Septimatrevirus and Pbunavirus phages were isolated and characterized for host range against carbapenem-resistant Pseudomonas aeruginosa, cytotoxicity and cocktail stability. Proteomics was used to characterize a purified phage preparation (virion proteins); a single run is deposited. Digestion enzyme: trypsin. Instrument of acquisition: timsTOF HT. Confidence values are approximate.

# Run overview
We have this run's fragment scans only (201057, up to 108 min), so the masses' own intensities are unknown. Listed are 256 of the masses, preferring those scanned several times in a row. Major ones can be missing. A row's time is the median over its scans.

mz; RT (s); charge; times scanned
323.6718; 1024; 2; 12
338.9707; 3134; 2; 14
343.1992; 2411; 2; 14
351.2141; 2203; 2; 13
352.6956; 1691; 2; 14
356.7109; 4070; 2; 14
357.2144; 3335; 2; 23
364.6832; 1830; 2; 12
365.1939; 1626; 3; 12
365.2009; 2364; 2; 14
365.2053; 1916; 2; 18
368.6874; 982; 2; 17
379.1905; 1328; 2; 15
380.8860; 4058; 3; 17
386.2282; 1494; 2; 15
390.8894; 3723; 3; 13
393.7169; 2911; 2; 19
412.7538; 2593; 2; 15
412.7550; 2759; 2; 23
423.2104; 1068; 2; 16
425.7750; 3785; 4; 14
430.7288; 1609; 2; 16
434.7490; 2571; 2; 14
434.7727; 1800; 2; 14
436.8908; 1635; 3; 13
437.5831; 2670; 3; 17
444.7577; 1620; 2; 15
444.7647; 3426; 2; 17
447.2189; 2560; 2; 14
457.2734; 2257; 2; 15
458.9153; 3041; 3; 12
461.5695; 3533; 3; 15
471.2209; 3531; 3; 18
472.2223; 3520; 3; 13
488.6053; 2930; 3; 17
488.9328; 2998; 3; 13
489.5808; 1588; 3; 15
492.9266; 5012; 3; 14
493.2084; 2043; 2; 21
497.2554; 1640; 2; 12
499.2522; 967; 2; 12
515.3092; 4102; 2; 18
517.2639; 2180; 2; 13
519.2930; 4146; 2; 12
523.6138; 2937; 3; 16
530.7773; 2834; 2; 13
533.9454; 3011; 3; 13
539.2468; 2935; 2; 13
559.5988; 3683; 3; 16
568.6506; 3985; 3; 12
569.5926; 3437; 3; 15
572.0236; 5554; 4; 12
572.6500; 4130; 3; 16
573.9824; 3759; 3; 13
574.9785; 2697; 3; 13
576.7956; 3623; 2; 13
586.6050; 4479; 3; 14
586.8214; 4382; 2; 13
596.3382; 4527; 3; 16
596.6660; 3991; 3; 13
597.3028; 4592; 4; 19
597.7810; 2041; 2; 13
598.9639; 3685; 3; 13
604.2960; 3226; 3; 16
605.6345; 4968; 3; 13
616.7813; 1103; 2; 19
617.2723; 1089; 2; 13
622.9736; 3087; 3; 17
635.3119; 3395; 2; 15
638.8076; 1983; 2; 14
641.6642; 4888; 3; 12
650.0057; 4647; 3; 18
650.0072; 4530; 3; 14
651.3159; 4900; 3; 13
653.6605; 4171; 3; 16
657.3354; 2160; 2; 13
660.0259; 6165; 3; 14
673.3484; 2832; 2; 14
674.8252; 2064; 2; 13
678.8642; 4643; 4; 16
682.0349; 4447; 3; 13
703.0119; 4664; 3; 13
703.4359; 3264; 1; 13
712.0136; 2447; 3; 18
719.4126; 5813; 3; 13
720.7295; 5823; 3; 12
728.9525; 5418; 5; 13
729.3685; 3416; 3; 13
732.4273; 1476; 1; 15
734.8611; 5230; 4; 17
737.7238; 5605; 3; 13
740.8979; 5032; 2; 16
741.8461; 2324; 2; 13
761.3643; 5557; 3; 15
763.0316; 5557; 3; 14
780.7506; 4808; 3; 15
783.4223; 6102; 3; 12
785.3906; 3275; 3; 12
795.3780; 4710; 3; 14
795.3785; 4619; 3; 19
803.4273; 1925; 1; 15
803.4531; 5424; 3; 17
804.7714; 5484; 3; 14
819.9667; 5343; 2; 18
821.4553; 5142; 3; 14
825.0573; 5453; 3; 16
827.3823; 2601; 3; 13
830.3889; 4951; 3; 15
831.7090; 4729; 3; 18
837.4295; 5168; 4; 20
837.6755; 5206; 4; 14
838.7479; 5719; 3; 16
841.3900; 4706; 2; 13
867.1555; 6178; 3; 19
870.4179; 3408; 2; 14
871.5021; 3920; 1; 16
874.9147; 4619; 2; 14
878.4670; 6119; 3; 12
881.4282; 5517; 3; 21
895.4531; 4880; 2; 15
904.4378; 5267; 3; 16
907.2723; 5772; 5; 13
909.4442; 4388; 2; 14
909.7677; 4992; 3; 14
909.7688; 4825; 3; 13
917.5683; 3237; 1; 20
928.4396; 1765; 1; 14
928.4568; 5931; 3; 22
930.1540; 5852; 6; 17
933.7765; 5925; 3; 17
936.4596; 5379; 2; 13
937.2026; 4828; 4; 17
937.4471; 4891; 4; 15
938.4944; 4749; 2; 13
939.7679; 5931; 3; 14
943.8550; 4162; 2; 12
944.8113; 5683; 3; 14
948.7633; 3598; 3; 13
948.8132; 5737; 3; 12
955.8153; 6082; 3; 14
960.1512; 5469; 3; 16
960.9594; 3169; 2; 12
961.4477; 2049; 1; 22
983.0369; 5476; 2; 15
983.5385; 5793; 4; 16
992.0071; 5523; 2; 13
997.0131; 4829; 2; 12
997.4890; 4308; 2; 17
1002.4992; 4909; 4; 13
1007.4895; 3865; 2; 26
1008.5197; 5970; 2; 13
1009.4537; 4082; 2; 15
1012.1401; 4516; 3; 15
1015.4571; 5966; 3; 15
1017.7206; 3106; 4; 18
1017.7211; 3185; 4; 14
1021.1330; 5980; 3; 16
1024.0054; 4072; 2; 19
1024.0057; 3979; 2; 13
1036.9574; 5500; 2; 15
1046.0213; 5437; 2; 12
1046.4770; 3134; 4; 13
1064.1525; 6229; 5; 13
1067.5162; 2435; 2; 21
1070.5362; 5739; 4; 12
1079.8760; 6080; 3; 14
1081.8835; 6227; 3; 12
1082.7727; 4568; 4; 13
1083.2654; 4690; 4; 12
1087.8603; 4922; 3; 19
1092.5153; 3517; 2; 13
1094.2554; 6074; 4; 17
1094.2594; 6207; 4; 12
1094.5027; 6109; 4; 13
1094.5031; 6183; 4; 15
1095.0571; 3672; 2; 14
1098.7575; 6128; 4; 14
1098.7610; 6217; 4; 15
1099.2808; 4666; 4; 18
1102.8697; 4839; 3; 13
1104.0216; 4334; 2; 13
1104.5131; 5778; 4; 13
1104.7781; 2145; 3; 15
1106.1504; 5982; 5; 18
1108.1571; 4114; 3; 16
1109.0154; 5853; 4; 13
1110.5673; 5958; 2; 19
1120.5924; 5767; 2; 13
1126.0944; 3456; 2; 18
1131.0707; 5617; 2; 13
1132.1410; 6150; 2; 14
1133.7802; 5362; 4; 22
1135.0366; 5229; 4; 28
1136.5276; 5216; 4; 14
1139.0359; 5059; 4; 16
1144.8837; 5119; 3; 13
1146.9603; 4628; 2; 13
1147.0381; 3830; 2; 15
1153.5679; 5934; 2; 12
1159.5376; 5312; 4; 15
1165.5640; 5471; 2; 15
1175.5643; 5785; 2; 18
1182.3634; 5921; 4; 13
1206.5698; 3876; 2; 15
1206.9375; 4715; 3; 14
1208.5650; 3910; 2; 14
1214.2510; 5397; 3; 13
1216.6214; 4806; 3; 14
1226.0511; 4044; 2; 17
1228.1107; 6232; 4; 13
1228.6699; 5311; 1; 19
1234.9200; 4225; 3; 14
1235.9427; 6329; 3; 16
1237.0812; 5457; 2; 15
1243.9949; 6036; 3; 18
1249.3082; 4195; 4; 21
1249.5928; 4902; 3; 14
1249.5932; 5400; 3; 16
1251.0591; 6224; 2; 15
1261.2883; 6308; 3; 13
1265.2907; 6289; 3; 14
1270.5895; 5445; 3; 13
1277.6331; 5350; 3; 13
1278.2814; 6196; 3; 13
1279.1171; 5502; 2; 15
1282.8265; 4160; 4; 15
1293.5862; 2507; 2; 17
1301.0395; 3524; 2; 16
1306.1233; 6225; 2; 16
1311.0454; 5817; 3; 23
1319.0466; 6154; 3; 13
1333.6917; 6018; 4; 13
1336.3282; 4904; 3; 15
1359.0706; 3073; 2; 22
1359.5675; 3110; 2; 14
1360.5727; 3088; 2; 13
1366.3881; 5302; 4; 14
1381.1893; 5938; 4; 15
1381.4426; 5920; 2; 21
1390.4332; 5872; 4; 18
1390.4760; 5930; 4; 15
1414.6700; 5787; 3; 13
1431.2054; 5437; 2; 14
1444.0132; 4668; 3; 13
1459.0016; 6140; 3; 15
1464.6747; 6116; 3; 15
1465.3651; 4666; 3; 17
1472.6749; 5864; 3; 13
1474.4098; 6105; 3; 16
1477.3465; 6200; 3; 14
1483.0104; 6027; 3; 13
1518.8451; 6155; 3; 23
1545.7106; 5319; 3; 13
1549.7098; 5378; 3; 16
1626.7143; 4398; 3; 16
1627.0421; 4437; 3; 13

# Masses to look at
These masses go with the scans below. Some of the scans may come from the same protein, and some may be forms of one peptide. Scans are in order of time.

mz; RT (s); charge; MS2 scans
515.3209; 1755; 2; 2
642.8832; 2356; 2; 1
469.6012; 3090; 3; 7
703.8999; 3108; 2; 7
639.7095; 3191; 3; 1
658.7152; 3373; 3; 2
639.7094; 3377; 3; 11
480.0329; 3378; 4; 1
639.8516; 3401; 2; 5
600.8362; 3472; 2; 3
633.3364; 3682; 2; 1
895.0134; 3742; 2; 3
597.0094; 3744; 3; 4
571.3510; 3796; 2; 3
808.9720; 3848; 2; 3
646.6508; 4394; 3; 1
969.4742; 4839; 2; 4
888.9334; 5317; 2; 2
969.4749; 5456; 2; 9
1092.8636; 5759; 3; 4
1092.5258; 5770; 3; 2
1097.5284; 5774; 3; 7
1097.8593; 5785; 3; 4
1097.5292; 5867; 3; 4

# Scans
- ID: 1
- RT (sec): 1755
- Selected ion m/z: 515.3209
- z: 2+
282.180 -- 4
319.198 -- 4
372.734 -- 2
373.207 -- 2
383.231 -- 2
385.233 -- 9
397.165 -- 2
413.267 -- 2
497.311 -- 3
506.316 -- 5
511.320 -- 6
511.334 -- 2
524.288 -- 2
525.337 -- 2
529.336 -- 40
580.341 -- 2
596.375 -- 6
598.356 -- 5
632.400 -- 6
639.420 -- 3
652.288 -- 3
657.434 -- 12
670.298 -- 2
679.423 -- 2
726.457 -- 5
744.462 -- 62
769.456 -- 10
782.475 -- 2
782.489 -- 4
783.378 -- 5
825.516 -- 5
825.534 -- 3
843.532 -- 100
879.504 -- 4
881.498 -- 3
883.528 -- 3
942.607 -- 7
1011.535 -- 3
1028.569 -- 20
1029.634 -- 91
Matched peaks: 319.198 -> y3 +ATK, 529.336 -> y5 +PL, 657.434 -> y6 +K, 744.462 -> y7 +S, 372.734 -> y7++, 843.532 -> y8 +V, 942.607 -> y9 +V, 373.207 -> b4, 598.356 -> b6 +KP, 782.475 -> b8 +LA, 883.528 -> b9 +T, 511.320 -> y5-H2O, 639.420 -> y6-H2O, 726.457 -> y7-H2O, 825.516 -> y8-H2O, 413.267 -> y8-H2O++, 580.341 -> b6-H2O, 383.231 -> b8-NH3++, 506.316 -> precursor-H2O++, 1029.634 -> precursor, 282.180 -> PLA internal
Potential peptides:
1. SVVSKPLATK [secure]

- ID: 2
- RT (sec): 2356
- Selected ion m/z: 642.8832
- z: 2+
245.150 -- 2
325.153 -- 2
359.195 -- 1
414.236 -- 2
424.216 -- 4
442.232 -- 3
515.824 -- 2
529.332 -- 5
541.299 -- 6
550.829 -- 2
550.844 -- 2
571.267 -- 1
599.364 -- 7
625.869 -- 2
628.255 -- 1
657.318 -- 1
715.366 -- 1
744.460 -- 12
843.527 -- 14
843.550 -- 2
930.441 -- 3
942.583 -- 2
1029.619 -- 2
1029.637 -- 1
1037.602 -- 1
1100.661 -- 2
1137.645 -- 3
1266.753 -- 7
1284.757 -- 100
Compared with scan 1, this peptide measures about 255.12 Da heavier. Shared peaks include that scan's y5, y7 and y8. Shifted by that mass: scan 1's b8 to 1037.602 (b11 here).
Matched peaks: 529.332 -> y5, 744.460 -> y7 +SK, 843.527 -> y8 +V, 942.583 -> y9 +V, 1029.637 -> y10 +S, 1100.661 -> y11 +A, 550.844 -> y11++, 599.364 -> y12++ +P, 442.232 -> b5, 541.299 -> b6 +V, 1037.602 -> b11, 325.153 -> b4-H2O, 424.216 -> b5-H2O, 414.236 -> a5, 1284.757 -> precursor
Potential peptides:
1. SPASVVSKPLATK [secure]

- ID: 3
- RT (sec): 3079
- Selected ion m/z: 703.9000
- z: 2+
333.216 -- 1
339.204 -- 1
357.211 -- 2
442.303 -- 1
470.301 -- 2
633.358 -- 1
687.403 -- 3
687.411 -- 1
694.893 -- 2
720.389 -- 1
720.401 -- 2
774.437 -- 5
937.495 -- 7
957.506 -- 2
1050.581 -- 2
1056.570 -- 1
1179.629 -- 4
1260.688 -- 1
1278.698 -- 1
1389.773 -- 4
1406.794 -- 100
Matched peaks: 333.216 -> y3 +VSK, 687.403 -> y7, 774.437 -> y8 +S, 937.495 -> y9 +Y, 1050.581 -> y10 +I, 1179.629 -> y11 +E, 1278.698 -> y12 +V, 357.211 -> b3 +KVE, 470.301 -> b4 +I, 633.358 -> b5 +Y, 720.389 -> b6 +S, 1260.688 -> b12, 339.204 -> b3-H2O, 957.506 -> b9-H2O, 1056.570 -> b10-H2O, 442.303 -> a4, 694.893 -> precursor-H2O++, 1406.794 -> precursor
Potential peptides:
1. KVEIYSPASVVSK [secure]

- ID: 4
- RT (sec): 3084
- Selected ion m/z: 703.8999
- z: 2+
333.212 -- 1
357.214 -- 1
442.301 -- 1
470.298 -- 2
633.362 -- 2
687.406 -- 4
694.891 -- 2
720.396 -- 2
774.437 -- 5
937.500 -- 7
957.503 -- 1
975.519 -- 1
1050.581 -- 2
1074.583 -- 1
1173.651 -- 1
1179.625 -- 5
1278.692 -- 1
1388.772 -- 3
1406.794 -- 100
The same precursor as scan 3 and at about the same time. Shared peaks include scan 3's b6, y3, y7, y8, y9, y10, y11 and y12.
Matched peaks: 333.212 -> y3 +VSK, 687.406 -> y7, 774.437 -> y8 +S, 937.500 -> y9 +Y, 1050.581 -> y10 +I, 1179.625 -> y11 +E, 1278.692 -> y12 +V, 357.214 -> b3 +KVE, 470.298 -> b4 +I, 633.362 -> b5 +Y, 720.396 -> b6 +S, 975.519 -> b9 +PAS, 1074.583 -> b10 +V, 1173.651 -> b11 +V, 957.503 -> b9-H2O, 442.301 -> a4, 694.891 -> precursor-H2O++, 1406.794 -> precursor
Potential peptides:
1. KVEIYSPASVVSK [secure]

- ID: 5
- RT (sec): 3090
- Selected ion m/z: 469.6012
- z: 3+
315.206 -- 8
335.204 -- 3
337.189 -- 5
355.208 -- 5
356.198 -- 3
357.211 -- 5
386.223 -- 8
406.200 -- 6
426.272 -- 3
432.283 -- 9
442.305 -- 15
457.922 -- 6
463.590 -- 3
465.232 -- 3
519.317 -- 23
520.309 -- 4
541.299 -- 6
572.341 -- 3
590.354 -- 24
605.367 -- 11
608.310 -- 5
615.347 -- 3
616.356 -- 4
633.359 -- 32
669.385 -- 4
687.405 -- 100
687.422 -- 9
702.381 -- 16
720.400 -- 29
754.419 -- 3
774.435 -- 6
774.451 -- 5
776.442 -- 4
The same neutral mass as scan 4, at another charge and at about the same time. The peaks in common include scan 4's b3, b5, b6, y7 and y8.
Matched peaks: 432.283 -> y4, 519.317 -> y5 +S, 590.354 -> y6 +A, 687.405 -> y7 +P, 774.435 -> y8 +S, 357.211 -> b3 +KVE, 633.359 -> b5 +IY, 720.400 -> b6 +S, 315.206 -> y3-H2O, 572.341 -> y6-H2O, 669.385 -> y7-H2O, 335.204 -> y7-H2O++, 615.347 -> b5-H2O, 702.381 -> b6-H2O, 605.367 -> a5, 463.590 -> precursor-H2O+++, 406.200 -> EIY internal, 541.299 -> PASVVS internal
Potential peptides:
1. KVEIYSPASVVSK [secure]

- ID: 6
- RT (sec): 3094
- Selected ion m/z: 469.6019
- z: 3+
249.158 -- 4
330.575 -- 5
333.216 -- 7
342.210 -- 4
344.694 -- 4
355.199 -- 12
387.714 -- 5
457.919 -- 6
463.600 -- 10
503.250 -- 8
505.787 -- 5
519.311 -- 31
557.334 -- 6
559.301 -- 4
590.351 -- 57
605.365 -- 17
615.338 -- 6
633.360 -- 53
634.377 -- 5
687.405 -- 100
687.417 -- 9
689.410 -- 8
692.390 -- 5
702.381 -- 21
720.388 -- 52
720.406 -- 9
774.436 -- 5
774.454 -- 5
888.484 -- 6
Same neutral mass as scan 4, in a different charge state and at about the same time. Recurring here: that scan's b5, b6, y3, y7 and y8.
Matched peaks: 333.216 -> y3 +VSK, 519.311 -> y5 +SV, 590.351 -> y6 +A, 687.405 -> y7 +P, 774.436 -> y8 +S, 633.360 -> b5, 720.388 -> b6 +S, 888.484 -> b8 +PA, 702.381 -> b6-H2O, 605.365 -> a5, 463.600 -> precursor-H2O+++, 355.199 -> PASV internal
Potential peptides:
1. KVEIYSPASVVSK [probable]

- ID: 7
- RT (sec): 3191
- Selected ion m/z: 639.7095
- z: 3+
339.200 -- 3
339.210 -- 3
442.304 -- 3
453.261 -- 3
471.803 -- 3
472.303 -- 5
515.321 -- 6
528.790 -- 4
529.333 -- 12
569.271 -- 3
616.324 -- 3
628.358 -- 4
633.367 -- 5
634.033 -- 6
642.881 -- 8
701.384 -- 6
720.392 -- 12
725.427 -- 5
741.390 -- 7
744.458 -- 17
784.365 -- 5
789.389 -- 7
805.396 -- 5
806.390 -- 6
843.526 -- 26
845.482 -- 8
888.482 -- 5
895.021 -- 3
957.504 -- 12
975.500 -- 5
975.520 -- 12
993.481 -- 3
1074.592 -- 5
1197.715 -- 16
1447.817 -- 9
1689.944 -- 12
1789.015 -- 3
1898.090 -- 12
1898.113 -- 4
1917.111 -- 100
Compared with scan 3, the neutral mass is about 510.32 Da heavier. The peaks in common include that scan's b5 and b6. Moved by the same mass: scan 3's y3 to 843.526 (y8 here), y7 to 1197.715 (y12 here), y9 to 1447.817 (y14 here), y11 to 1689.944 (y16 here), y12 to 1789.015 (y17 here).
Matched peaks: 529.333 -> y5, 744.458 -> y7 +SK, 843.526 -> y8 +V, 471.803 -> y9++ +V, 515.321 -> y10++ +S, 1197.715 -> y12 +PA, 642.881 -> y13++ +S, 1447.817 -> y14 +Y, 1689.944 -> y16 +EI, 845.482 -> y16++, 1789.015 -> y17 +V, 895.021 -> y17++, 633.367 -> b5, 720.392 -> b6 +S, 888.482 -> b8 +PA, 975.520 -> b9 +S, 1074.592 -> b10 +V, 339.200 -> b3-H2O, 616.324 -> b5-NH3, 957.504 -> b9-H2O, 528.790 -> b10-H2O++, 634.033 -> precursor-NH3+++, 1917.111 -> precursor
Potential peptides:
1. KVEIYSPASVVSKPLATK [secure]

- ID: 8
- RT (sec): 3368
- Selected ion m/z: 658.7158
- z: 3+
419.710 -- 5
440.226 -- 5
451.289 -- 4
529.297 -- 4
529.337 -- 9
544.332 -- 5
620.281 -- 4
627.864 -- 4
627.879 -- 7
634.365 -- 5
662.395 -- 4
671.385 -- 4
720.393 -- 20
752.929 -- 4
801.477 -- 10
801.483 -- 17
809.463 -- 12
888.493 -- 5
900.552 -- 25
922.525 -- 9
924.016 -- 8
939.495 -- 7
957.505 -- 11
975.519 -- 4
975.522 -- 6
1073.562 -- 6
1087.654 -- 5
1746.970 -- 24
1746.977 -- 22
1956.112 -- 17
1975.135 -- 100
Against scan 7, the neutral mass is about 57.02 Da heavier. Recurring here: scan 7's b6, b8, b9 and y5. Moved by the same mass, divided by the ion's charge: scan 7's y7 to 801.483, y8 to 900.552, y13++ to 671.385, y16 to 1746.970.
Matched peaks: 529.337 -> y5, 801.483 -> y7 +SK[+57.0215], 900.552 -> y8 +V, 627.879 -> y12++, 671.385 -> y13++ +S, 752.929 -> y14++ +Y, 809.463 -> y15++ +I, 1746.970 -> y16 +E, 720.393 -> b6, 888.493 -> b8 +PA, 975.519 -> b9 +S, 662.395 -> y13-H2O++, 957.505 -> b9-H2O
Potential peptides:
1. KVEIYSPASVVSK[+57.0215]PLATK [favoured]

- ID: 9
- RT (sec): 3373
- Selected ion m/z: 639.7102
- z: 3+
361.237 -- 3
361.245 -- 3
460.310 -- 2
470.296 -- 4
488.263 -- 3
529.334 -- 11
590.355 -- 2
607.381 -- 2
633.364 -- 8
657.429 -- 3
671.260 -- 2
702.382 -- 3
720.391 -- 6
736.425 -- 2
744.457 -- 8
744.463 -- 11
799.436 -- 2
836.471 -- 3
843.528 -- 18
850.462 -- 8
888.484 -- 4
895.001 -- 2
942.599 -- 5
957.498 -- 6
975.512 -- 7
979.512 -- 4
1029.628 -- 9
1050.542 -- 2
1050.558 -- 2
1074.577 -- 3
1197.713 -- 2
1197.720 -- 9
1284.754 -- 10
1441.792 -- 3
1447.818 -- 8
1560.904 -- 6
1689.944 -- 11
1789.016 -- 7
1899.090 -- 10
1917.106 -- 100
The same precursor as scan 7, but 3 min later. Shared peaks include that scan's y5, y7, y8, y12, y14, y16, y17 and y17++.
Matched peaks: 529.334 -> y5, 657.429 -> y6 +K, 744.463 -> y7 +S, 843.528 -> y8 +V, 942.599 -> y9 +V, 1029.628 -> y10 +S, 1197.720 -> y12 +PA, 1284.754 -> y13 +S, 1447.818 -> y14 +Y, 1560.904 -> y15 +I, 1689.944 -> y16 +E, 1789.016 -> y17 +V, 895.001 -> y17++, 470.296 -> b4, 633.364 -> b5 +Y, 720.391 -> b6 +S, 888.484 -> b8 +PA, 975.512 -> b9 +S, 488.263 -> b9++, 1074.577 -> b10 +V, 590.355 -> y12-H2O++, 836.471 -> y16-H2O++, 702.382 -> b6-H2O, 799.436 -> b7-H2O, 957.498 -> b9-H2O, 1917.106 -> precursor
Potential peptides:
1. KVEIYSPASVVSKPLATK [secure]

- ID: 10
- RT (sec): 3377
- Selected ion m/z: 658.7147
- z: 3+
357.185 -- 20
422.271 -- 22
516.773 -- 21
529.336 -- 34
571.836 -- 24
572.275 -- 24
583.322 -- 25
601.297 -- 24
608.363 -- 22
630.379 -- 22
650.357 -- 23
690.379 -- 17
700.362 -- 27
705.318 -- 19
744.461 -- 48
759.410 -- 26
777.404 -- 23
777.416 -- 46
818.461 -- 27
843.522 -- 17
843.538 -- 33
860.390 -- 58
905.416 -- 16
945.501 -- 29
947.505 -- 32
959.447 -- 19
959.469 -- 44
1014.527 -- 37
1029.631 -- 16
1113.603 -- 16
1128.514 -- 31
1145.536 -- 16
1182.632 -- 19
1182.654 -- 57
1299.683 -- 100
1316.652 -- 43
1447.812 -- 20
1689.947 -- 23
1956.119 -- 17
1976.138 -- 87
Against scan 9, this peptide measures about 57.01 Da heavier. Shared peaks include that scan's y5, y7, y8, y10, y14 and y16. Moved by the same mass, divided by the ion's charge: scan 9's b5 to 690.379, b6 to 777.416, b8 to 945.501, b9++ to 516.773.
Matched peaks: 529.336 -> y5, 744.461 -> y7 +SK, 843.522 -> y8 +V, 422.271 -> y8++, 1029.631 -> y10 +SV, 1447.812 -> y14, 1689.947 -> y16 +EI, 690.379 -> b5, 777.416 -> b6 +S, 945.501 -> b8 +PA, 516.773 -> b9++ +S, 759.410 -> b6-H2O, 1014.527 -> b9-H2O, 1113.603 -> b10-H2O, 1299.683 -> b12-H2O, 650.357 -> b12-H2O++
Potential peptides:
1. K[+57.0215]VEIYSPASVVSKPLATK [uncertain]
2. [+57.0215]-KVEIYSPASVVSKPLATK [outside chance]

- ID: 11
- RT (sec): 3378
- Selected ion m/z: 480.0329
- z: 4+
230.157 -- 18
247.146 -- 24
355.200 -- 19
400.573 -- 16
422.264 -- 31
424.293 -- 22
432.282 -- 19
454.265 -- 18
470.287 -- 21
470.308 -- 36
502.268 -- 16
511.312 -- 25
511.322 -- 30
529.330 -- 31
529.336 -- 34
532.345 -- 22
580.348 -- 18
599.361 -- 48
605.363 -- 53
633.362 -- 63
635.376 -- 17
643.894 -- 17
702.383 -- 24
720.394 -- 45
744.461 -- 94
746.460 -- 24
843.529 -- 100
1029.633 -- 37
Same neutral mass as scan 7, in a different charge state, but 3 min later. Recurring here: scan 7's b5, b6, y5, y7 and y8.
Matched peaks: 432.282 -> y4, 529.336 -> y5 +P, 744.461 -> y7 +SK, 843.529 -> y8 +V, 422.264 -> y8++, 1029.633 -> y10 +SV, 599.361 -> y12++ +PA, 633.362 -> b5, 720.394 -> b6 +S, 511.322 -> y5-H2O, 702.383 -> b6-H2O, 605.363 -> a5, 355.200 -> PASV internal, 454.265 -> PASVV internal
Potential peptides:
1. KVEIYSPASVVSKPLATK [probable]

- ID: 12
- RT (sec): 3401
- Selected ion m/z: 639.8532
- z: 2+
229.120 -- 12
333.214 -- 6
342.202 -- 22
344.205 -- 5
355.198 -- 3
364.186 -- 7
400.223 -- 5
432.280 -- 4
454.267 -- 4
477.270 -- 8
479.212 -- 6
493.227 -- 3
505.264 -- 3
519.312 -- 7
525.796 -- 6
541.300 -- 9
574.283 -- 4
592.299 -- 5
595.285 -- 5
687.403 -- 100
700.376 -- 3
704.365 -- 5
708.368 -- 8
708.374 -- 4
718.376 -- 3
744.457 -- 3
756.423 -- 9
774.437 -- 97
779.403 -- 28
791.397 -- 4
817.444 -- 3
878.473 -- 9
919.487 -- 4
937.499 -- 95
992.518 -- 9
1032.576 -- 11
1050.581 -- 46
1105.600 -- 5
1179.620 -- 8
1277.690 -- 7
Relative to scan 5, this peptide measures about 128.09 Da lighter. Recurring here: that scan's y4, y5, y7 and y8. Moved by the same mass: scan 5's b3 to 229.120 (b2 here), b5 to 505.264 (b4 here), b6 to 592.299 (b5 here).
Matched peaks: 333.214 -> y3 +VSK, 432.280 -> y4 +V, 519.312 -> y5 +S, 687.403 -> y7 +PA, 344.205 -> y7++, 774.437 -> y8 +S, 937.499 -> y9 +Y, 1050.581 -> y10 +I, 525.796 -> y10++, 1179.620 -> y11 +E, 229.120 -> b2 +VE, 342.202 -> b3 +I, 505.264 -> b4 +Y, 592.299 -> b5 +S, 756.423 -> y8-H2O, 919.487 -> y9-H2O, 1032.576 -> y10-H2O, 574.283 -> b5-H2O, 477.270 -> a4, 355.198 -> PASV internal, 364.186 -> IYS internal, 454.267 -> PASVV internal, 493.227 -> EIYS internal, 541.300 -> PASVVS internal
Potential peptides:
1. VEIYSPASVVSK [secure]

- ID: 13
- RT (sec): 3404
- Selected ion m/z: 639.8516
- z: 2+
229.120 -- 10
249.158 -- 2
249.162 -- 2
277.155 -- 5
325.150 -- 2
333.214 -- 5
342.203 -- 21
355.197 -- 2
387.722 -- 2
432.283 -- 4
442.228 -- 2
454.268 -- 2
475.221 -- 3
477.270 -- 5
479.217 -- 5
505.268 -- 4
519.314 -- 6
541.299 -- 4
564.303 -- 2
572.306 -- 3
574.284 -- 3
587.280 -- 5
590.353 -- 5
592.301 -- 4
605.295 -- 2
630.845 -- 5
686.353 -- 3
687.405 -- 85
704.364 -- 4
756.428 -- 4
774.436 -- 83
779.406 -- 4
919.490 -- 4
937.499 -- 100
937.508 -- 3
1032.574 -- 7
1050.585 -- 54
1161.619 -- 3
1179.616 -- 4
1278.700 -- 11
Same precursor as scan 12 and at about the same time. Recurring here: that scan's b5, y3, y4, y5, y7, y8, y9 and y10.
Matched peaks: 333.214 -> y3 +VSK, 432.283 -> y4 +V, 519.314 -> y5 +S, 590.353 -> y6 +A, 687.405 -> y7 +P, 774.436 -> y8 +S, 387.722 -> y8++, 937.499 -> y9 +Y, 1050.585 -> y10 +I, 229.120 -> b2 +VE, 342.203 -> b3 +I, 505.268 -> b4 +Y, 592.301 -> b5 +S, 756.428 -> y8-H2O, 919.490 -> y9-H2O, 1032.574 -> y10-H2O, 1161.619 -> y11-H2O, 574.284 -> b5-H2O, 477.270 -> a4, 564.303 -> a5, 630.845 -> precursor-H2O++, 1278.700 -> precursor, 249.162 -> IY-CO internal, 277.155 -> IY internal, 355.197 -> PASV internal, 454.268 -> PASVV internal, 541.299 -> PASVVS internal
Potential peptides:
1. VEIYSPASVVSK [secure]

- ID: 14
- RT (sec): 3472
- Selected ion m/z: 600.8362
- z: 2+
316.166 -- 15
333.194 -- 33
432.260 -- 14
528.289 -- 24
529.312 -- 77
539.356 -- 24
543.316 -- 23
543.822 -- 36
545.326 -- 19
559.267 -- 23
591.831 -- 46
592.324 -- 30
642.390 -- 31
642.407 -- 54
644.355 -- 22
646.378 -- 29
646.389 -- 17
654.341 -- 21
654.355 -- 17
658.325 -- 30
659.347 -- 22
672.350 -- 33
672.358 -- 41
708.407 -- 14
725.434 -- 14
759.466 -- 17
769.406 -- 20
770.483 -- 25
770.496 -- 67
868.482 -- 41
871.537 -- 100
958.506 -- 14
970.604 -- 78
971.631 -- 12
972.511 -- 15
Matched peaks: 333.194 -> y2 +WK, 432.260 -> y3 +V, 529.312 -> y4 +P, 642.390 -> y5 +L, 770.496 -> y6 +K, 871.537 -> y7 +T, 970.604 -> y8 +V, 543.316 -> y9++ +D, 559.267 -> b5, 672.358 -> b6 +L, 769.406 -> b7 +P, 868.482 -> b8 +V, 316.166 -> y2-NH3, 654.341 -> b6-H2O, 591.831 -> precursor-H2O++, 592.324 -> precursor-NH3++
Potential peptides:
1. DDVTKLPVWK [secure]

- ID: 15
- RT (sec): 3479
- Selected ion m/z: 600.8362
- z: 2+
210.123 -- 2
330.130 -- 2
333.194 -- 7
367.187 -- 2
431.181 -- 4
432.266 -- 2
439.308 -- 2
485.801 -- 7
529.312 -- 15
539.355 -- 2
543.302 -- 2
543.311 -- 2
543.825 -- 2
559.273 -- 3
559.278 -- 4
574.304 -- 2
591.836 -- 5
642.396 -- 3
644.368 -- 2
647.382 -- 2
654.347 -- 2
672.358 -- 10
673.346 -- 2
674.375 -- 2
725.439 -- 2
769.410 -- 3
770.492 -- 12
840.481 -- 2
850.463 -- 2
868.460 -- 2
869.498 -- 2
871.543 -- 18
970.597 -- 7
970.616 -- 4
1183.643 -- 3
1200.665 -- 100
Same precursor as scan 14 and at about the same time. Shared peaks include that scan's y2, y3, y4, y5, y6, y7, y8 and y9++.
Matched peaks: 333.194 -> y2 +WK, 432.266 -> y3 +V, 529.312 -> y4 +P, 642.396 -> y5 +L, 770.492 -> y6 +K, 871.543 -> y7 +T, 970.616 -> y8 +V, 485.801 -> y8++, 543.311 -> y9++ +D, 330.130 -> b3 +DDV, 431.181 -> b4 +T, 559.273 -> b5 +K, 672.358 -> b6 +L, 769.410 -> b7 +P, 654.347 -> b6-H2O, 850.463 -> b8-H2O, 591.836 -> precursor-H2O++, 1200.665 -> precursor
Potential peptides:
1. DDVTKLPVWK [secure]

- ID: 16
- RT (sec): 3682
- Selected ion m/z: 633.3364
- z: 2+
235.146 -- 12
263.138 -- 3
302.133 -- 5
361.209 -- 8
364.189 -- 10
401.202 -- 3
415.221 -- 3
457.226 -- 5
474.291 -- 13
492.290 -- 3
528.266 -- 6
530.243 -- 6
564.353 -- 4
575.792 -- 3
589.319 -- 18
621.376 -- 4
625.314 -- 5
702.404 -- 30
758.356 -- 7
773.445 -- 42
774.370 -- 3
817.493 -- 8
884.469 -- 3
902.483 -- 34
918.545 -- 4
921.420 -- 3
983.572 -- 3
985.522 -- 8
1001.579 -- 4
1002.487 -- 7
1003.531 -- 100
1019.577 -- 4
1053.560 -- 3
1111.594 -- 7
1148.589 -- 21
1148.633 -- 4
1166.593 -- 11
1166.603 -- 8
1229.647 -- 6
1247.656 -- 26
Matched peaks: 361.209 -> y3 +DVK, 474.291 -> y4 +I, 589.319 -> y5 +D, 702.404 -> y6 +L, 773.445 -> y7 +A, 902.483 -> y8 +E, 1003.531 -> y9 +T, 1166.593 -> y10 +Y, 263.138 -> b2 +VY, 364.189 -> b3 +T, 884.469 -> y8-H2O, 985.522 -> y9-H2O, 1148.589 -> y10-H2O, 774.370 -> b7-H2O, 1002.487 -> b9-H2O, 235.146 -> a2, 302.133 -> TEA internal, 415.221 -> TEAL internal, 457.226 -> LDID internal
Potential peptides:
1. VYTEALDIDVK [secure]

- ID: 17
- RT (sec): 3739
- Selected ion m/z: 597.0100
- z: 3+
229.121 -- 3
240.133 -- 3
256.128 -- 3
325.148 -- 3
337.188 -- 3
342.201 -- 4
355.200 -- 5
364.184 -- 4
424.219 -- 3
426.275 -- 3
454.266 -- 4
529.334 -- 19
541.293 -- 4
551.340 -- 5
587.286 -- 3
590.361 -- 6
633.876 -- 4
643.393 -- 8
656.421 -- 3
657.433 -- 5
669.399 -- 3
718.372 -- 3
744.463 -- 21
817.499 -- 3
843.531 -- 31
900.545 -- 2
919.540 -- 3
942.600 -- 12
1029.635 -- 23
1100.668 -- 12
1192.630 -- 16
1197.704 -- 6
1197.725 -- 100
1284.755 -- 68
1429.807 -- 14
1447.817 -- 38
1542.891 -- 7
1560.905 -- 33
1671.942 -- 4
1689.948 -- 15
Compared with scan 11, the neutral mass is about 128.09 Da lighter. Recurring here: scan 11's y5, y7, y8 and y10.
Matched peaks: 529.334 -> y5, 657.433 -> y6 +K, 744.463 -> y7 +S, 843.531 -> y8 +V, 942.600 -> y9 +V, 1029.635 -> y10 +S, 1100.668 -> y11 +A, 1197.725 -> y12 +P, 1284.755 -> y13 +S, 1447.817 -> y14 +Y, 1560.905 -> y15 +I, 1689.948 -> y16 +E, 229.121 -> b2 +VE, 342.201 -> b3 +I, 590.361 -> y12-H2O++, 633.876 -> y13-H2O++, 1429.807 -> y14-H2O, 1542.891 -> y15-H2O, 1671.942 -> y16-H2O, 256.128 -> SPA internal, 355.200 -> PASV internal, 426.275 -> SKPL internal, 454.266 -> PASVV internal
Potential peptides:
1. VEIYSPASVVSKPLATK [secure]

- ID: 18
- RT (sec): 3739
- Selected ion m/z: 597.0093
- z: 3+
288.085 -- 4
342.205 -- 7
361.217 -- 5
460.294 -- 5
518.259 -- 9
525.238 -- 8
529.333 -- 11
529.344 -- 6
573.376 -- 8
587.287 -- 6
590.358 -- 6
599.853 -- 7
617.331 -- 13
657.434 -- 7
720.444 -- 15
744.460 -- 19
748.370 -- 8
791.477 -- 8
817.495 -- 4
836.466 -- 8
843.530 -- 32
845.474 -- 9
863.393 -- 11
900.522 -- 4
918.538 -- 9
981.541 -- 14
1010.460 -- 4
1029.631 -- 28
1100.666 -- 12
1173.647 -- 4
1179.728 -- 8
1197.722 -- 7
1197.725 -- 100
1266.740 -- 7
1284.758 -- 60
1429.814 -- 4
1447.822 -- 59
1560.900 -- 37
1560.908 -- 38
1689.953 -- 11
The same precursor as scan 17 and at about the same time. The peaks in common include scan 17's y8, y10, y11, y12, y13, y14, y15 and y16.
Matched peaks: 529.333 -> y5, 657.434 -> y6 +K, 744.460 -> y7 +S, 843.530 -> y8 +V, 1029.631 -> y10 +SV, 1100.666 -> y11 +A, 1197.722 -> y12 +P, 1284.758 -> y13 +S, 1447.822 -> y14 +Y, 1560.900 -> y15 +I, 1689.953 -> y16 +E, 845.474 -> y16++, 342.205 -> b3 +VEI, 1179.728 -> y12-H2O, 590.358 -> y12-H2O++, 1266.740 -> y13-H2O, 1429.814 -> y14-H2O, 836.466 -> y16-H2O++
Potential peptides:
1. VEIYSPASVVSKPLATK [secure]

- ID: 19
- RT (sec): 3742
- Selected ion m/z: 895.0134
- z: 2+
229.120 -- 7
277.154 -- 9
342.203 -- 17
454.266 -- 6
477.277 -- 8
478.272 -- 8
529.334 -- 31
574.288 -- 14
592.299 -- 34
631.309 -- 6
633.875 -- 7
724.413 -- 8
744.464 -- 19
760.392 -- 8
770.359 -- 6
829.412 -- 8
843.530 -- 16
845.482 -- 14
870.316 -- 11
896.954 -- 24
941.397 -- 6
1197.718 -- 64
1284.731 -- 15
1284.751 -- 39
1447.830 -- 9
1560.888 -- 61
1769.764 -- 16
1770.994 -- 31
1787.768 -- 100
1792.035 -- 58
Same neutral mass as scan 17, in a different charge state and at about the same time. Shared peaks include that scan's b3, y5, y7, y8, y12, y13, y14 and y15.
Matched peaks: 529.334 -> y5, 744.464 -> y7 +SK, 843.530 -> y8 +V, 1197.718 -> y12, 1284.751 -> y13 +S, 1447.830 -> y14 +Y, 724.413 -> y14++, 1560.888 -> y15 +I, 845.482 -> y16++ +E, 229.120 -> b2 +VE, 342.203 -> b3 +I, 592.299 -> b5 +YS, 760.392 -> b7 +PA, 633.875 -> y13-H2O++, 574.288 -> b5-H2O, 829.412 -> b8-H2O, 277.154 -> IY internal, 454.266 -> PASVV internal
Potential peptides:
1. VEIYSPASVVSKPLATK [secure]

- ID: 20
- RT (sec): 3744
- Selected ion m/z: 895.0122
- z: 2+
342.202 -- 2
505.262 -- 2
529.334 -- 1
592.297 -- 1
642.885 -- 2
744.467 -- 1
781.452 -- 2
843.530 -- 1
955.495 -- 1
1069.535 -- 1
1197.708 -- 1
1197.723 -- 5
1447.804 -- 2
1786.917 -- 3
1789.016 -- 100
The same neutral mass as scan 17, at another charge and at about the same time. The peaks in common include scan 17's b3, y5, y7, y8, y12 and y14.
Matched peaks: 529.334 -> y5, 744.467 -> y7 +SK, 843.530 -> y8 +V, 1197.723 -> y12, 642.885 -> y13++ +S, 1447.804 -> y14 +Y, 342.202 -> b3 +VEI, 505.262 -> b4 +Y, 592.297 -> b5 +S, 1789.016 -> precursor
Potential peptides:
1. VEIYSPASVVSKPLATK [probable]

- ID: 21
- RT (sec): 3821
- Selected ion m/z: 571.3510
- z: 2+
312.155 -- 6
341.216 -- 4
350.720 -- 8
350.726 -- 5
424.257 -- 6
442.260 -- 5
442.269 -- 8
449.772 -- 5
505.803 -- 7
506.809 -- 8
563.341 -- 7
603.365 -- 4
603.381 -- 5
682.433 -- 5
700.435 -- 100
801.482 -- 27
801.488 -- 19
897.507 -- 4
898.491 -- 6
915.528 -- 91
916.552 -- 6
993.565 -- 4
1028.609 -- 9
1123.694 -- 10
Matched peaks: 603.381 -> y5, 700.435 -> y6 +P, 350.720 -> y6++, 801.482 -> y7 +T, 915.528 -> y8 +N, 1028.609 -> y9 +L, 341.216 -> b3 +ILN, 442.269 -> b4 +T, 897.507 -> y8-H2O, 898.491 -> y8-NH3, 505.803 -> y9-H2O++, 424.257 -> b4-H2O
Potential peptides:
1. ILNTPTLTIR [secure]

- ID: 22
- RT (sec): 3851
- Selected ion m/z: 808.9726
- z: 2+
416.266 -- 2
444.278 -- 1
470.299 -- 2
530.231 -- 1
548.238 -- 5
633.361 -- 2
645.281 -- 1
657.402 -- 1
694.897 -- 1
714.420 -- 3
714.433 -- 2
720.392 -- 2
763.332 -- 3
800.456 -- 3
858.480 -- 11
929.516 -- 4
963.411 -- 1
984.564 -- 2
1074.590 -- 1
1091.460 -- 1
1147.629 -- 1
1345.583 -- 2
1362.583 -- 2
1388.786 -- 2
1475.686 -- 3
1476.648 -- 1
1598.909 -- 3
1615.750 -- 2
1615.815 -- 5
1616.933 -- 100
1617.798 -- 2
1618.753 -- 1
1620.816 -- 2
Against scan 3, the neutral mass is about 210.15 Da heavier. Shared peaks include scan 3's b4, b5 and b6. Moved by the same mass: scan 3's y8 to 984.564 (y10 here), y9 to 1147.629 (y11 here).
Matched peaks: 444.278 -> y4, 984.564 -> y10, 1147.629 -> y11 +Y, 470.299 -> b4, 633.361 -> b5 +Y, 720.392 -> b6 +S, 1074.590 -> b10, 1388.786 -> b13 +VSK, 694.897 -> b13++, 800.456 -> precursor-NH3++, 1616.933 -> precursor
Potential peptides:
1. KVEIYSPASVVSKPL [probable]

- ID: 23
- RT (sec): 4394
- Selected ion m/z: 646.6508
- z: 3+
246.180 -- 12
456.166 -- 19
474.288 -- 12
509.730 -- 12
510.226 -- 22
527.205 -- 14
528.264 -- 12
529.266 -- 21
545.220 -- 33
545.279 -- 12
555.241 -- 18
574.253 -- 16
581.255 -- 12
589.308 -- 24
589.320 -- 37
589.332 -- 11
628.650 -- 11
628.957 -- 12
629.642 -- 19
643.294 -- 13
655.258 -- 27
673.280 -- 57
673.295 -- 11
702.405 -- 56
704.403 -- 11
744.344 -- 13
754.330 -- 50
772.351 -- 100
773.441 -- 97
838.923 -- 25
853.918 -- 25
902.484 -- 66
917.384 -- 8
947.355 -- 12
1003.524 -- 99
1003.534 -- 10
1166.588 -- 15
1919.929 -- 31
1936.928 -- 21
Compared with scan 16, this peptide measures about 672.27 Da heavier. Recurring here: that scan's y4, y5, y6, y7, y8, y9 and y10.
Matched peaks: 246.180 -> y2 +VK, 474.288 -> y4 +ID, 589.320 -> y5 +D, 702.405 -> y6 +L, 773.441 -> y7 +A, 902.484 -> y8 +E, 1003.534 -> y9 +T, 1166.588 -> y10 +Y, 545.220 -> b5, 673.280 -> b6 +Q, 772.351 -> b7 +V, 838.923 -> y15-H2O++, 527.205 -> b5-H2O, 754.330 -> b7-H2O
Potential peptides:
1. DQTEAQVYTEALDIDVK [secure]

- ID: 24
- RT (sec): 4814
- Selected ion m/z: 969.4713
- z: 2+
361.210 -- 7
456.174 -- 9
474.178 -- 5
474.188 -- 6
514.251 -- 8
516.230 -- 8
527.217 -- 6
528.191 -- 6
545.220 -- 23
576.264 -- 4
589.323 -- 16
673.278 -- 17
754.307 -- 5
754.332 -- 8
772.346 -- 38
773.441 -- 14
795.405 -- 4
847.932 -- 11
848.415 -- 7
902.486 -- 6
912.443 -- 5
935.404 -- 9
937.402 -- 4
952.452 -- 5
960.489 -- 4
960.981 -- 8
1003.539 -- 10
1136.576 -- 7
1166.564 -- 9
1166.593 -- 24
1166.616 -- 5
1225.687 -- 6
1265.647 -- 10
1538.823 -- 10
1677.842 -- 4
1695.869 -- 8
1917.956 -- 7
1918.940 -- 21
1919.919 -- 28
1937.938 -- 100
The same neutral mass as scan 23, in a different charge state, but 7 min later. Recurring here: scan 23's b5, b6, b7, y5, y7, y8, y9 and y10.
Matched peaks: 361.210 -> y3 +DVK, 589.323 -> y5 +DI, 773.441 -> y7 +AL, 902.486 -> y8 +E, 1003.539 -> y9 +T, 1166.593 -> y10 +Y, 1265.647 -> y11 +V, 847.932 -> y15++, 474.188 -> b4, 545.220 -> b5 +A, 673.278 -> b6 +Q, 772.346 -> b7 +V, 935.404 -> b8 +Y, 1677.842 -> y15-NH3, 456.174 -> b4-H2O, 527.217 -> b5-H2O, 528.191 -> b5-NH3, 754.332 -> b7-H2O, 1937.938 -> precursor
Potential peptides:
1. DQTEAQVYTEALDIDVK [secure]

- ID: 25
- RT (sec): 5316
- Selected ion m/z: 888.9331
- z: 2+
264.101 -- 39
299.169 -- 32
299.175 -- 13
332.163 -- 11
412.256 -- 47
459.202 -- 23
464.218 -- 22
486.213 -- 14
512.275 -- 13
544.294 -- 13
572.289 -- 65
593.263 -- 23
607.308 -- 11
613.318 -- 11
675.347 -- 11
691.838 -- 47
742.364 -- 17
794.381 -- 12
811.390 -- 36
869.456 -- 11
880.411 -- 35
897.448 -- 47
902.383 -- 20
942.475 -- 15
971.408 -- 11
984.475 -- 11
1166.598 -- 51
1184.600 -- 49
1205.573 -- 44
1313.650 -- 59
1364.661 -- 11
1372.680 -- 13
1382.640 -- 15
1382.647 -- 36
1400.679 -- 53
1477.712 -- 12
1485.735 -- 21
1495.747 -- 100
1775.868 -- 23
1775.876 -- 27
Matched peaks: 264.101 -> y2 +MN, 464.218 -> y4 +SI, 593.263 -> y5 +E, 880.411 -> y8 +STV, 1205.573 -> y11 +PDL, 299.169 -> b3 +INA, 412.256 -> b4 +I, 572.289 -> b5 +C[+57.0215], 897.448 -> b8 +PDL, 984.475 -> b9 +S, 1184.600 -> b11 +TV, 1313.650 -> b12 +E, 1400.679 -> b13 +S, 1166.598 -> b11-H2O, 1382.647 -> b13-H2O, 1495.747 -> b14-H2O, 544.294 -> a5, 869.456 -> a8, 1372.680 -> a13, 332.163 -> SIM internal, 459.202 -> NAIC[+57.0215] internal, 613.318 -> PDLSTV internal
Potential peptides:
1. INAIC[+57.0215]PDLSTVESIMN [secure]

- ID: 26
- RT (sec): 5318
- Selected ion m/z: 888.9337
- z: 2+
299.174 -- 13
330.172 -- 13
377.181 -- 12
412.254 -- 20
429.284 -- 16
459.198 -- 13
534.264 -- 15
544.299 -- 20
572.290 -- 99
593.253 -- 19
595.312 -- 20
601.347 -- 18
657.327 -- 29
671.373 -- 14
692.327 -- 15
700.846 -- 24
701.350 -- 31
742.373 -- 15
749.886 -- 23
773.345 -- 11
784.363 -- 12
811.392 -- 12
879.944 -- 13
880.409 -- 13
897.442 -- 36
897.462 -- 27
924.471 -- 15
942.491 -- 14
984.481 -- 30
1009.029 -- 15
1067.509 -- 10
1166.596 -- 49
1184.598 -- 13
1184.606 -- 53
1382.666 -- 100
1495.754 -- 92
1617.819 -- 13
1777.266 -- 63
The same precursor as scan 25 and at about the same time. The peaks in common include that scan's b3, b4, b5, b8, b9, b11, y5 and y8.
Matched peaks: 377.181 -> y3 +IMN, 593.253 -> y5 +ES, 692.327 -> y6 +V, 880.409 -> y8 +ST, 299.174 -> b3 +INA, 412.254 -> b4 +I, 572.290 -> b5 +C[+57.0215], 784.363 -> b7 +PD, 897.442 -> b8 +L, 984.481 -> b9 +S, 1184.598 -> b11 +TV, 1067.509 -> b10-H2O, 1166.596 -> b11-H2O, 1382.666 -> b13-H2O, 1495.754 -> b14-H2O, 459.198 -> NAIC[+57.0215] internal
Potential peptides:
1. INAIC[+57.0215]PDLSTVESIMN [secure]

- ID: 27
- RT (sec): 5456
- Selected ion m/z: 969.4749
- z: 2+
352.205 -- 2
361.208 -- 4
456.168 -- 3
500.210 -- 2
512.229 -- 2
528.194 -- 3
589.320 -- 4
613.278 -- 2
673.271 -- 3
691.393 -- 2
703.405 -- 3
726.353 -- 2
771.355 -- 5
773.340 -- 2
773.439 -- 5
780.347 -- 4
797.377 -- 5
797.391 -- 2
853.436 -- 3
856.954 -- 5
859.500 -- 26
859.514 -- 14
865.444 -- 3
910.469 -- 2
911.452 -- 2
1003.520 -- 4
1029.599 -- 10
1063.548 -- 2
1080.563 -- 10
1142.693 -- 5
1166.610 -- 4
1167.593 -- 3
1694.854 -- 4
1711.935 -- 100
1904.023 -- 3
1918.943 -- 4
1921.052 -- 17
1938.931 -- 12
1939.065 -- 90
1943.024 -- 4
The same neutral mass as scan 23, in a different charge state, but 18 min later. Recurring here: that scan's b6, y5, y7, y9 and y10.
Matched peaks: 361.208 -> y3 +DVK, 589.320 -> y5 +DI, 773.439 -> y7 +AL, 1003.520 -> y9 +TE, 1166.610 -> y10 +Y, 797.391 -> y14++, 1694.854 -> y15 +T, 673.271 -> b6, 456.168 -> b4-H2O, 528.194 -> b5-NH3
Potential peptides:
1. DQTEAQVYTEALDIDVK [probable]

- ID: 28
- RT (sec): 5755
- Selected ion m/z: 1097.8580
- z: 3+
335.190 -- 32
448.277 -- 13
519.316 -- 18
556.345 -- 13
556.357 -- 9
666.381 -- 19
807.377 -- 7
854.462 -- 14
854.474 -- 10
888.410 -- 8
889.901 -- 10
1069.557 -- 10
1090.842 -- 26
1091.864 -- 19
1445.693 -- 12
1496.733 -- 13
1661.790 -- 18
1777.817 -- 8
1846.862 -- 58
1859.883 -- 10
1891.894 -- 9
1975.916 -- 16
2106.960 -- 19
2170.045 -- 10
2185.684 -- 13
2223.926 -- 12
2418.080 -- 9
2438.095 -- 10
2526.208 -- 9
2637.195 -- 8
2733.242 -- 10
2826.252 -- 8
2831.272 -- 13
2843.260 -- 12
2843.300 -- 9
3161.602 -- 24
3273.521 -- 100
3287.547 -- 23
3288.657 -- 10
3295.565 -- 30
Matched peaks: 335.190 -> y3 +TSK, 448.277 -> y4 +I, 519.316 -> y5 +A, 666.381 -> y6 +F, 854.462 -> y8 +ST, 1069.557 -> y10 +NT, 1445.693 -> y13 +FND, 1777.817 -> y16 +M[+15.9949]NA, 2106.960 -> y19 +ESI, 1661.790 -> b15, 1846.862 -> b17 +NA, 2438.095 -> b22, 807.377 -> y15-NH3++, 1496.733 -> b14-H2O, 1975.916 -> b18-H2O, 2826.252 -> b26-H2O, 1091.864 -> precursor-H2O+++
Potential peptides:
1. IN[+0.9840]AIC[+57.0215]PDLSTVESIM[+15.9949]NAFNDNTSTFAITSK [favoured]
2. INAIC[+57.0215]PDLSTVESIM[+15.9949]N[+0.9840]AFNDNTSTFAITSK [outside chance]
3. INAIC[+57.0215]PDLSTVESIM[+15.9949]NAFNDNTSTFAITSK selected as M+1 [outside chance]

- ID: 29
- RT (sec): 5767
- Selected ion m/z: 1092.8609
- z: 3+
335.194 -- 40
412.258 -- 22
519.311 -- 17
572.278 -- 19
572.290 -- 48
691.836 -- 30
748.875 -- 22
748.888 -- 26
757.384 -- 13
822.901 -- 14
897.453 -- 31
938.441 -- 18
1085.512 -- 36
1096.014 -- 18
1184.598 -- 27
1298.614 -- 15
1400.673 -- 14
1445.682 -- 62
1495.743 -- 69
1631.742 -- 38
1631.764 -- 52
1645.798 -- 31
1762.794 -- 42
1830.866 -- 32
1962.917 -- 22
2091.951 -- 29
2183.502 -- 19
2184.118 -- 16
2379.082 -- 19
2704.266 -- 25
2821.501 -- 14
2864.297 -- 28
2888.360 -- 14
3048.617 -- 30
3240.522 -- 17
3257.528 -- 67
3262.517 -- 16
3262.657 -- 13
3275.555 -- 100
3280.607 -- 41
Matched peaks: 335.194 -> y3 +TSK, 519.311 -> y5 +AI, 1298.614 -> y12, 1445.682 -> y13 +F, 1631.764 -> y15 +N[+0.9840]A, 1762.794 -> y16 +M, 938.441 -> y17++ +I, 1962.917 -> y18 +S, 1096.014 -> y20++ +VE, 2379.082 -> y22 +ST, 2704.266 -> y25 +PDL, 2864.297 -> y26 +C[+57.0215], 412.258 -> b4, 572.290 -> b5 +C[+57.0215], 897.453 -> b8 +PDL, 1085.512 -> b10 +ST, 1184.598 -> b11 +V, 1400.673 -> b13 +ES, 1830.866 -> b17, 2091.951 -> b19 +FN, 1495.743 -> b14-H2O, 3275.555 -> precursor
Potential peptides:
1. INAIC[+57.0215]PDLSTVESIMN[+0.9840]AFNDNTSTFAITSK selected as M+1 [probable]

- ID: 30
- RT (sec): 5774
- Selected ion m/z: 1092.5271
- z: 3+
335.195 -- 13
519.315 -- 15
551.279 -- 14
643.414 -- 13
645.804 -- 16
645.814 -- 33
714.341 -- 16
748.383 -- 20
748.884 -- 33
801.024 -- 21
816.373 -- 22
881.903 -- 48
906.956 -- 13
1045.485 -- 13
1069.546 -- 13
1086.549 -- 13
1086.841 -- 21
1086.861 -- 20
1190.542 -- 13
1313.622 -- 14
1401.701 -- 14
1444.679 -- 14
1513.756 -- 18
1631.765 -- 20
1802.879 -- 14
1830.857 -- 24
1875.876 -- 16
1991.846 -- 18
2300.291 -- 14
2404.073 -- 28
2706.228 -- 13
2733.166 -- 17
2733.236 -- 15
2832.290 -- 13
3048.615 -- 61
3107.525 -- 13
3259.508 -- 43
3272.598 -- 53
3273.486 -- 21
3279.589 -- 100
Matched peaks: 335.195 -> y3 +TSK, 519.315 -> y5 +AI, 1069.546 -> y10, 1631.765 -> y15, 816.373 -> y15++, 881.903 -> y16++ +M, 1875.876 -> y17 +I, 1313.622 -> b12, 1513.756 -> b14 +SI, 1830.857 -> b17 +MN[+0.9840]A, 714.341 -> y13-H2O++, 2404.073 -> b22-H2O, 1086.841 -> precursor-NH3+++
Potential peptides:
1. INAIC[+57.0215]PDLSTVESIMN[+0.9840]AFNDNTSTFAITSK [favoured]
2. INAIC[+57.0215]PDLSTVESIMNAFN[+0.9840]DNTSTFAITSK [outside chance]

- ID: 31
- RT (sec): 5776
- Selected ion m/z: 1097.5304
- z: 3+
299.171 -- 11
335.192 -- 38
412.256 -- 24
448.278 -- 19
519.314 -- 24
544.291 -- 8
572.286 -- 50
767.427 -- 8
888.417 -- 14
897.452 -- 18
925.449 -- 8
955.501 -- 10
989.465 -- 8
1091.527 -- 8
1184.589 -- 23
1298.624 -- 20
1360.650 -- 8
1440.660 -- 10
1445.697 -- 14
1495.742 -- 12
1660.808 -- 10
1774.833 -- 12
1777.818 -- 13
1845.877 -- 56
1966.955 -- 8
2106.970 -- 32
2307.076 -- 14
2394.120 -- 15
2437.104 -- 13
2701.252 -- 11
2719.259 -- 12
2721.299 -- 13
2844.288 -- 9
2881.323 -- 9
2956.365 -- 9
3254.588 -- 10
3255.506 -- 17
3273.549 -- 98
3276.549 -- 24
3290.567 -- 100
Relative to scan 26, the neutral mass is about 1513.72 Da heavier. Shared peaks include that scan's b3, b4, b5, b8 and b11. Moved by the same mass: scan 26's y8 to 2394.120 (y22 here).
Matched peaks: 335.192 -> y3 +TSK, 448.278 -> y4 +I, 519.314 -> y5 +A, 767.427 -> y7 +TF, 955.501 -> y9 +TS, 1298.624 -> y12 +NDN, 1445.697 -> y13 +F, 1777.818 -> y16 +M[+15.9949]NA, 989.465 -> y18++ +SI, 2307.076 -> y21 +TVE, 2394.120 -> y22 +S, 2719.259 -> y25 +PDL, 299.171 -> b3 +INA, 412.256 -> b4 +I, 572.286 -> b5 +C[+57.0215], 897.452 -> b8 +PDL, 1184.589 -> b11 +STV, 1660.808 -> b15, 1774.833 -> b16 +N, 1845.877 -> b17 +A, 2106.970 -> b19 +FN, 2437.104 -> b22 +DNT, 2956.365 -> b27, 2701.252 -> y25-H2O, 1495.742 -> b14-H2O, 544.291 -> a5, 1091.527 -> precursor-H2O+++, 3290.567 -> precursor
Potential peptides:
1. INAIC[+57.0215]PDLSTVESIM[+15.9949]NAFNDNTSTFAITSK [secure]

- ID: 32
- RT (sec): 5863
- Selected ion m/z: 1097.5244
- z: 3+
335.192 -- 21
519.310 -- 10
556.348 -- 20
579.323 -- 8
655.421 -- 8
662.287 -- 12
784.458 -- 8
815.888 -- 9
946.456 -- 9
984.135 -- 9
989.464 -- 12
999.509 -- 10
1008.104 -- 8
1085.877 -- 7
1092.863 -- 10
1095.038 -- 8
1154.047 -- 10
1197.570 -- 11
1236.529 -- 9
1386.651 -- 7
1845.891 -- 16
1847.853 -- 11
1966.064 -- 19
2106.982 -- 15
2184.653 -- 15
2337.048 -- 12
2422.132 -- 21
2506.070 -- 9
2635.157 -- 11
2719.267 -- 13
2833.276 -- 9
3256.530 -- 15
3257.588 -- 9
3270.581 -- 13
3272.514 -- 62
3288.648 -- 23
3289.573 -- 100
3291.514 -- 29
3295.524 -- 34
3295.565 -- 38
Same precursor as scan 31. The peaks in common include scan 31's b17, b19, y3, y5, y18++ and y25.
Matched peaks: 335.192 -> y3 +TSK, 519.310 -> y5 +AI, 815.888 -> y15++, 989.464 -> y18++ +SIM[+15.9949], 1154.047 -> y21++ +TVE, 1197.570 -> y22++ +S, 2719.267 -> y25 +PDL, 1845.891 -> b17, 2106.982 -> b19 +FN
Potential peptides:
1. INAIC[+57.0215]PDLSTVESIM[+15.9949]NAFNDNTSTFAITSK [probable]

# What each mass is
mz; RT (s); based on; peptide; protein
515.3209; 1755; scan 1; SVVSKPLATK; Tail fiber protein (A0A6M4BD05)
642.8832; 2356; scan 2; SPASVVSKPLATK; Tail fiber protein (A0A6M4BD05)
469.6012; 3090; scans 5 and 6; KVEIYSPASVVSK; Tail fiber protein (A0A6M4BD05)
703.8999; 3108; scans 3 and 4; KVEIYSPASVVSK; Tail fiber protein (A0A6M4BD05)
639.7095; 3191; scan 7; KVEIYSPASVVSKPLATK; Tail fiber protein (A0A6M4BD05)
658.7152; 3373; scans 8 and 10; KVEIYSPASVVSK[+57.0215]PLATK (uncertain); Tail fiber protein (A0A6M4BD05), if the peptide is right
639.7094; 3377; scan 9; KVEIYSPASVVSKPLATK; Tail fiber protein (A0A6M4BD05)
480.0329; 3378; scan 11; KVEIYSPASVVSKPLATK; Tail fiber protein (A0A6M4BD05)
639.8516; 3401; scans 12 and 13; VEIYSPASVVSK; Tail fiber protein (A0A6M4BD05)
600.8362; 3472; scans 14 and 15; DDVTKLPVWK; Tail fiber protein (A0A6M4BD05) (or a close relative)
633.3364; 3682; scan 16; VYTEALDIDVK; Tail fiber protein (A0A6M4BD05)
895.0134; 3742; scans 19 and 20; VEIYSPASVVSKPLATK; Tail fiber protein (A0A6M4BD05)
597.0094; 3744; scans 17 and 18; VEIYSPASVVSKPLATK; Tail fiber protein (A0A6M4BD05)
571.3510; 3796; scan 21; ILNTPTLTIR; Tail fiber protein (A0A6M4BD05)
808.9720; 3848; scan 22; KVEIYSPASVVSKPL; Tail fiber protein (A0A6M4BD05)
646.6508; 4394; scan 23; DQTEAQVYTEALDIDVK; Tail fiber protein (A0A6M4BD05)
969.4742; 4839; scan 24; DQTEAQVYTEALDIDVK; Tail fiber protein (A0A6M4BD05)
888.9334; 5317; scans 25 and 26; INAIC[+57.0215]PDLSTVESIMN; Tail fiber protein (A0A6M4BD05)
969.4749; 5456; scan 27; DQTEAQVYTEALDIDVK; Tail fiber protein (A0A6M4BD05)
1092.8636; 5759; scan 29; INAIC[+57.0215]PDLSTVESIMN[+0.9840]AFNDNTSTFAITSK selected as M+1; Tail fiber protein (A0A6M4BD05)
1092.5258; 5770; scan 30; INAIC[+57.0215]PDLSTVESIMN[+0.9840]AFNDNTSTFAITSK (site uncertain); Tail fiber protein (A0A6M4BD05)
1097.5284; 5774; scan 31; INAIC[+57.0215]PDLSTVESIM[+15.9949]NAFNDNTSTFAITSK; Tail fiber protein (A0A6M4BD05)
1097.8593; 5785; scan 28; IN[+0.9840]AIC[+57.0215]PDLSTVESIM[+15.9949]NAFNDNTSTFAITSK (uncertain); Tail fiber protein (A0A6M4BD05), if the peptide is right
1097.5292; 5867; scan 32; INAIC[+57.0215]PDLSTVESIM[+15.9949]NAFNDNTSTFAITSK; Tail fiber protein (A0A6M4BD05)

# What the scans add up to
- Scans 1, 2, 3, 4, 5, 6, 7, 9, 11, 12, 13, 14, 15, 16, 17, 18, 19, 20, 21, 22, 23, 24, 25, 26, 27, 29, 30, 31 and 32: 13 peptides of Tail fiber protein (A0A6M4BD05, Pseudomonas phage Epa15). These scans cover residues 8-27, 33-67 and 79-108 of its 197 residues. 1 of the peptides could also come from a close relative. Scans 8, 10 and 28 may belong here too.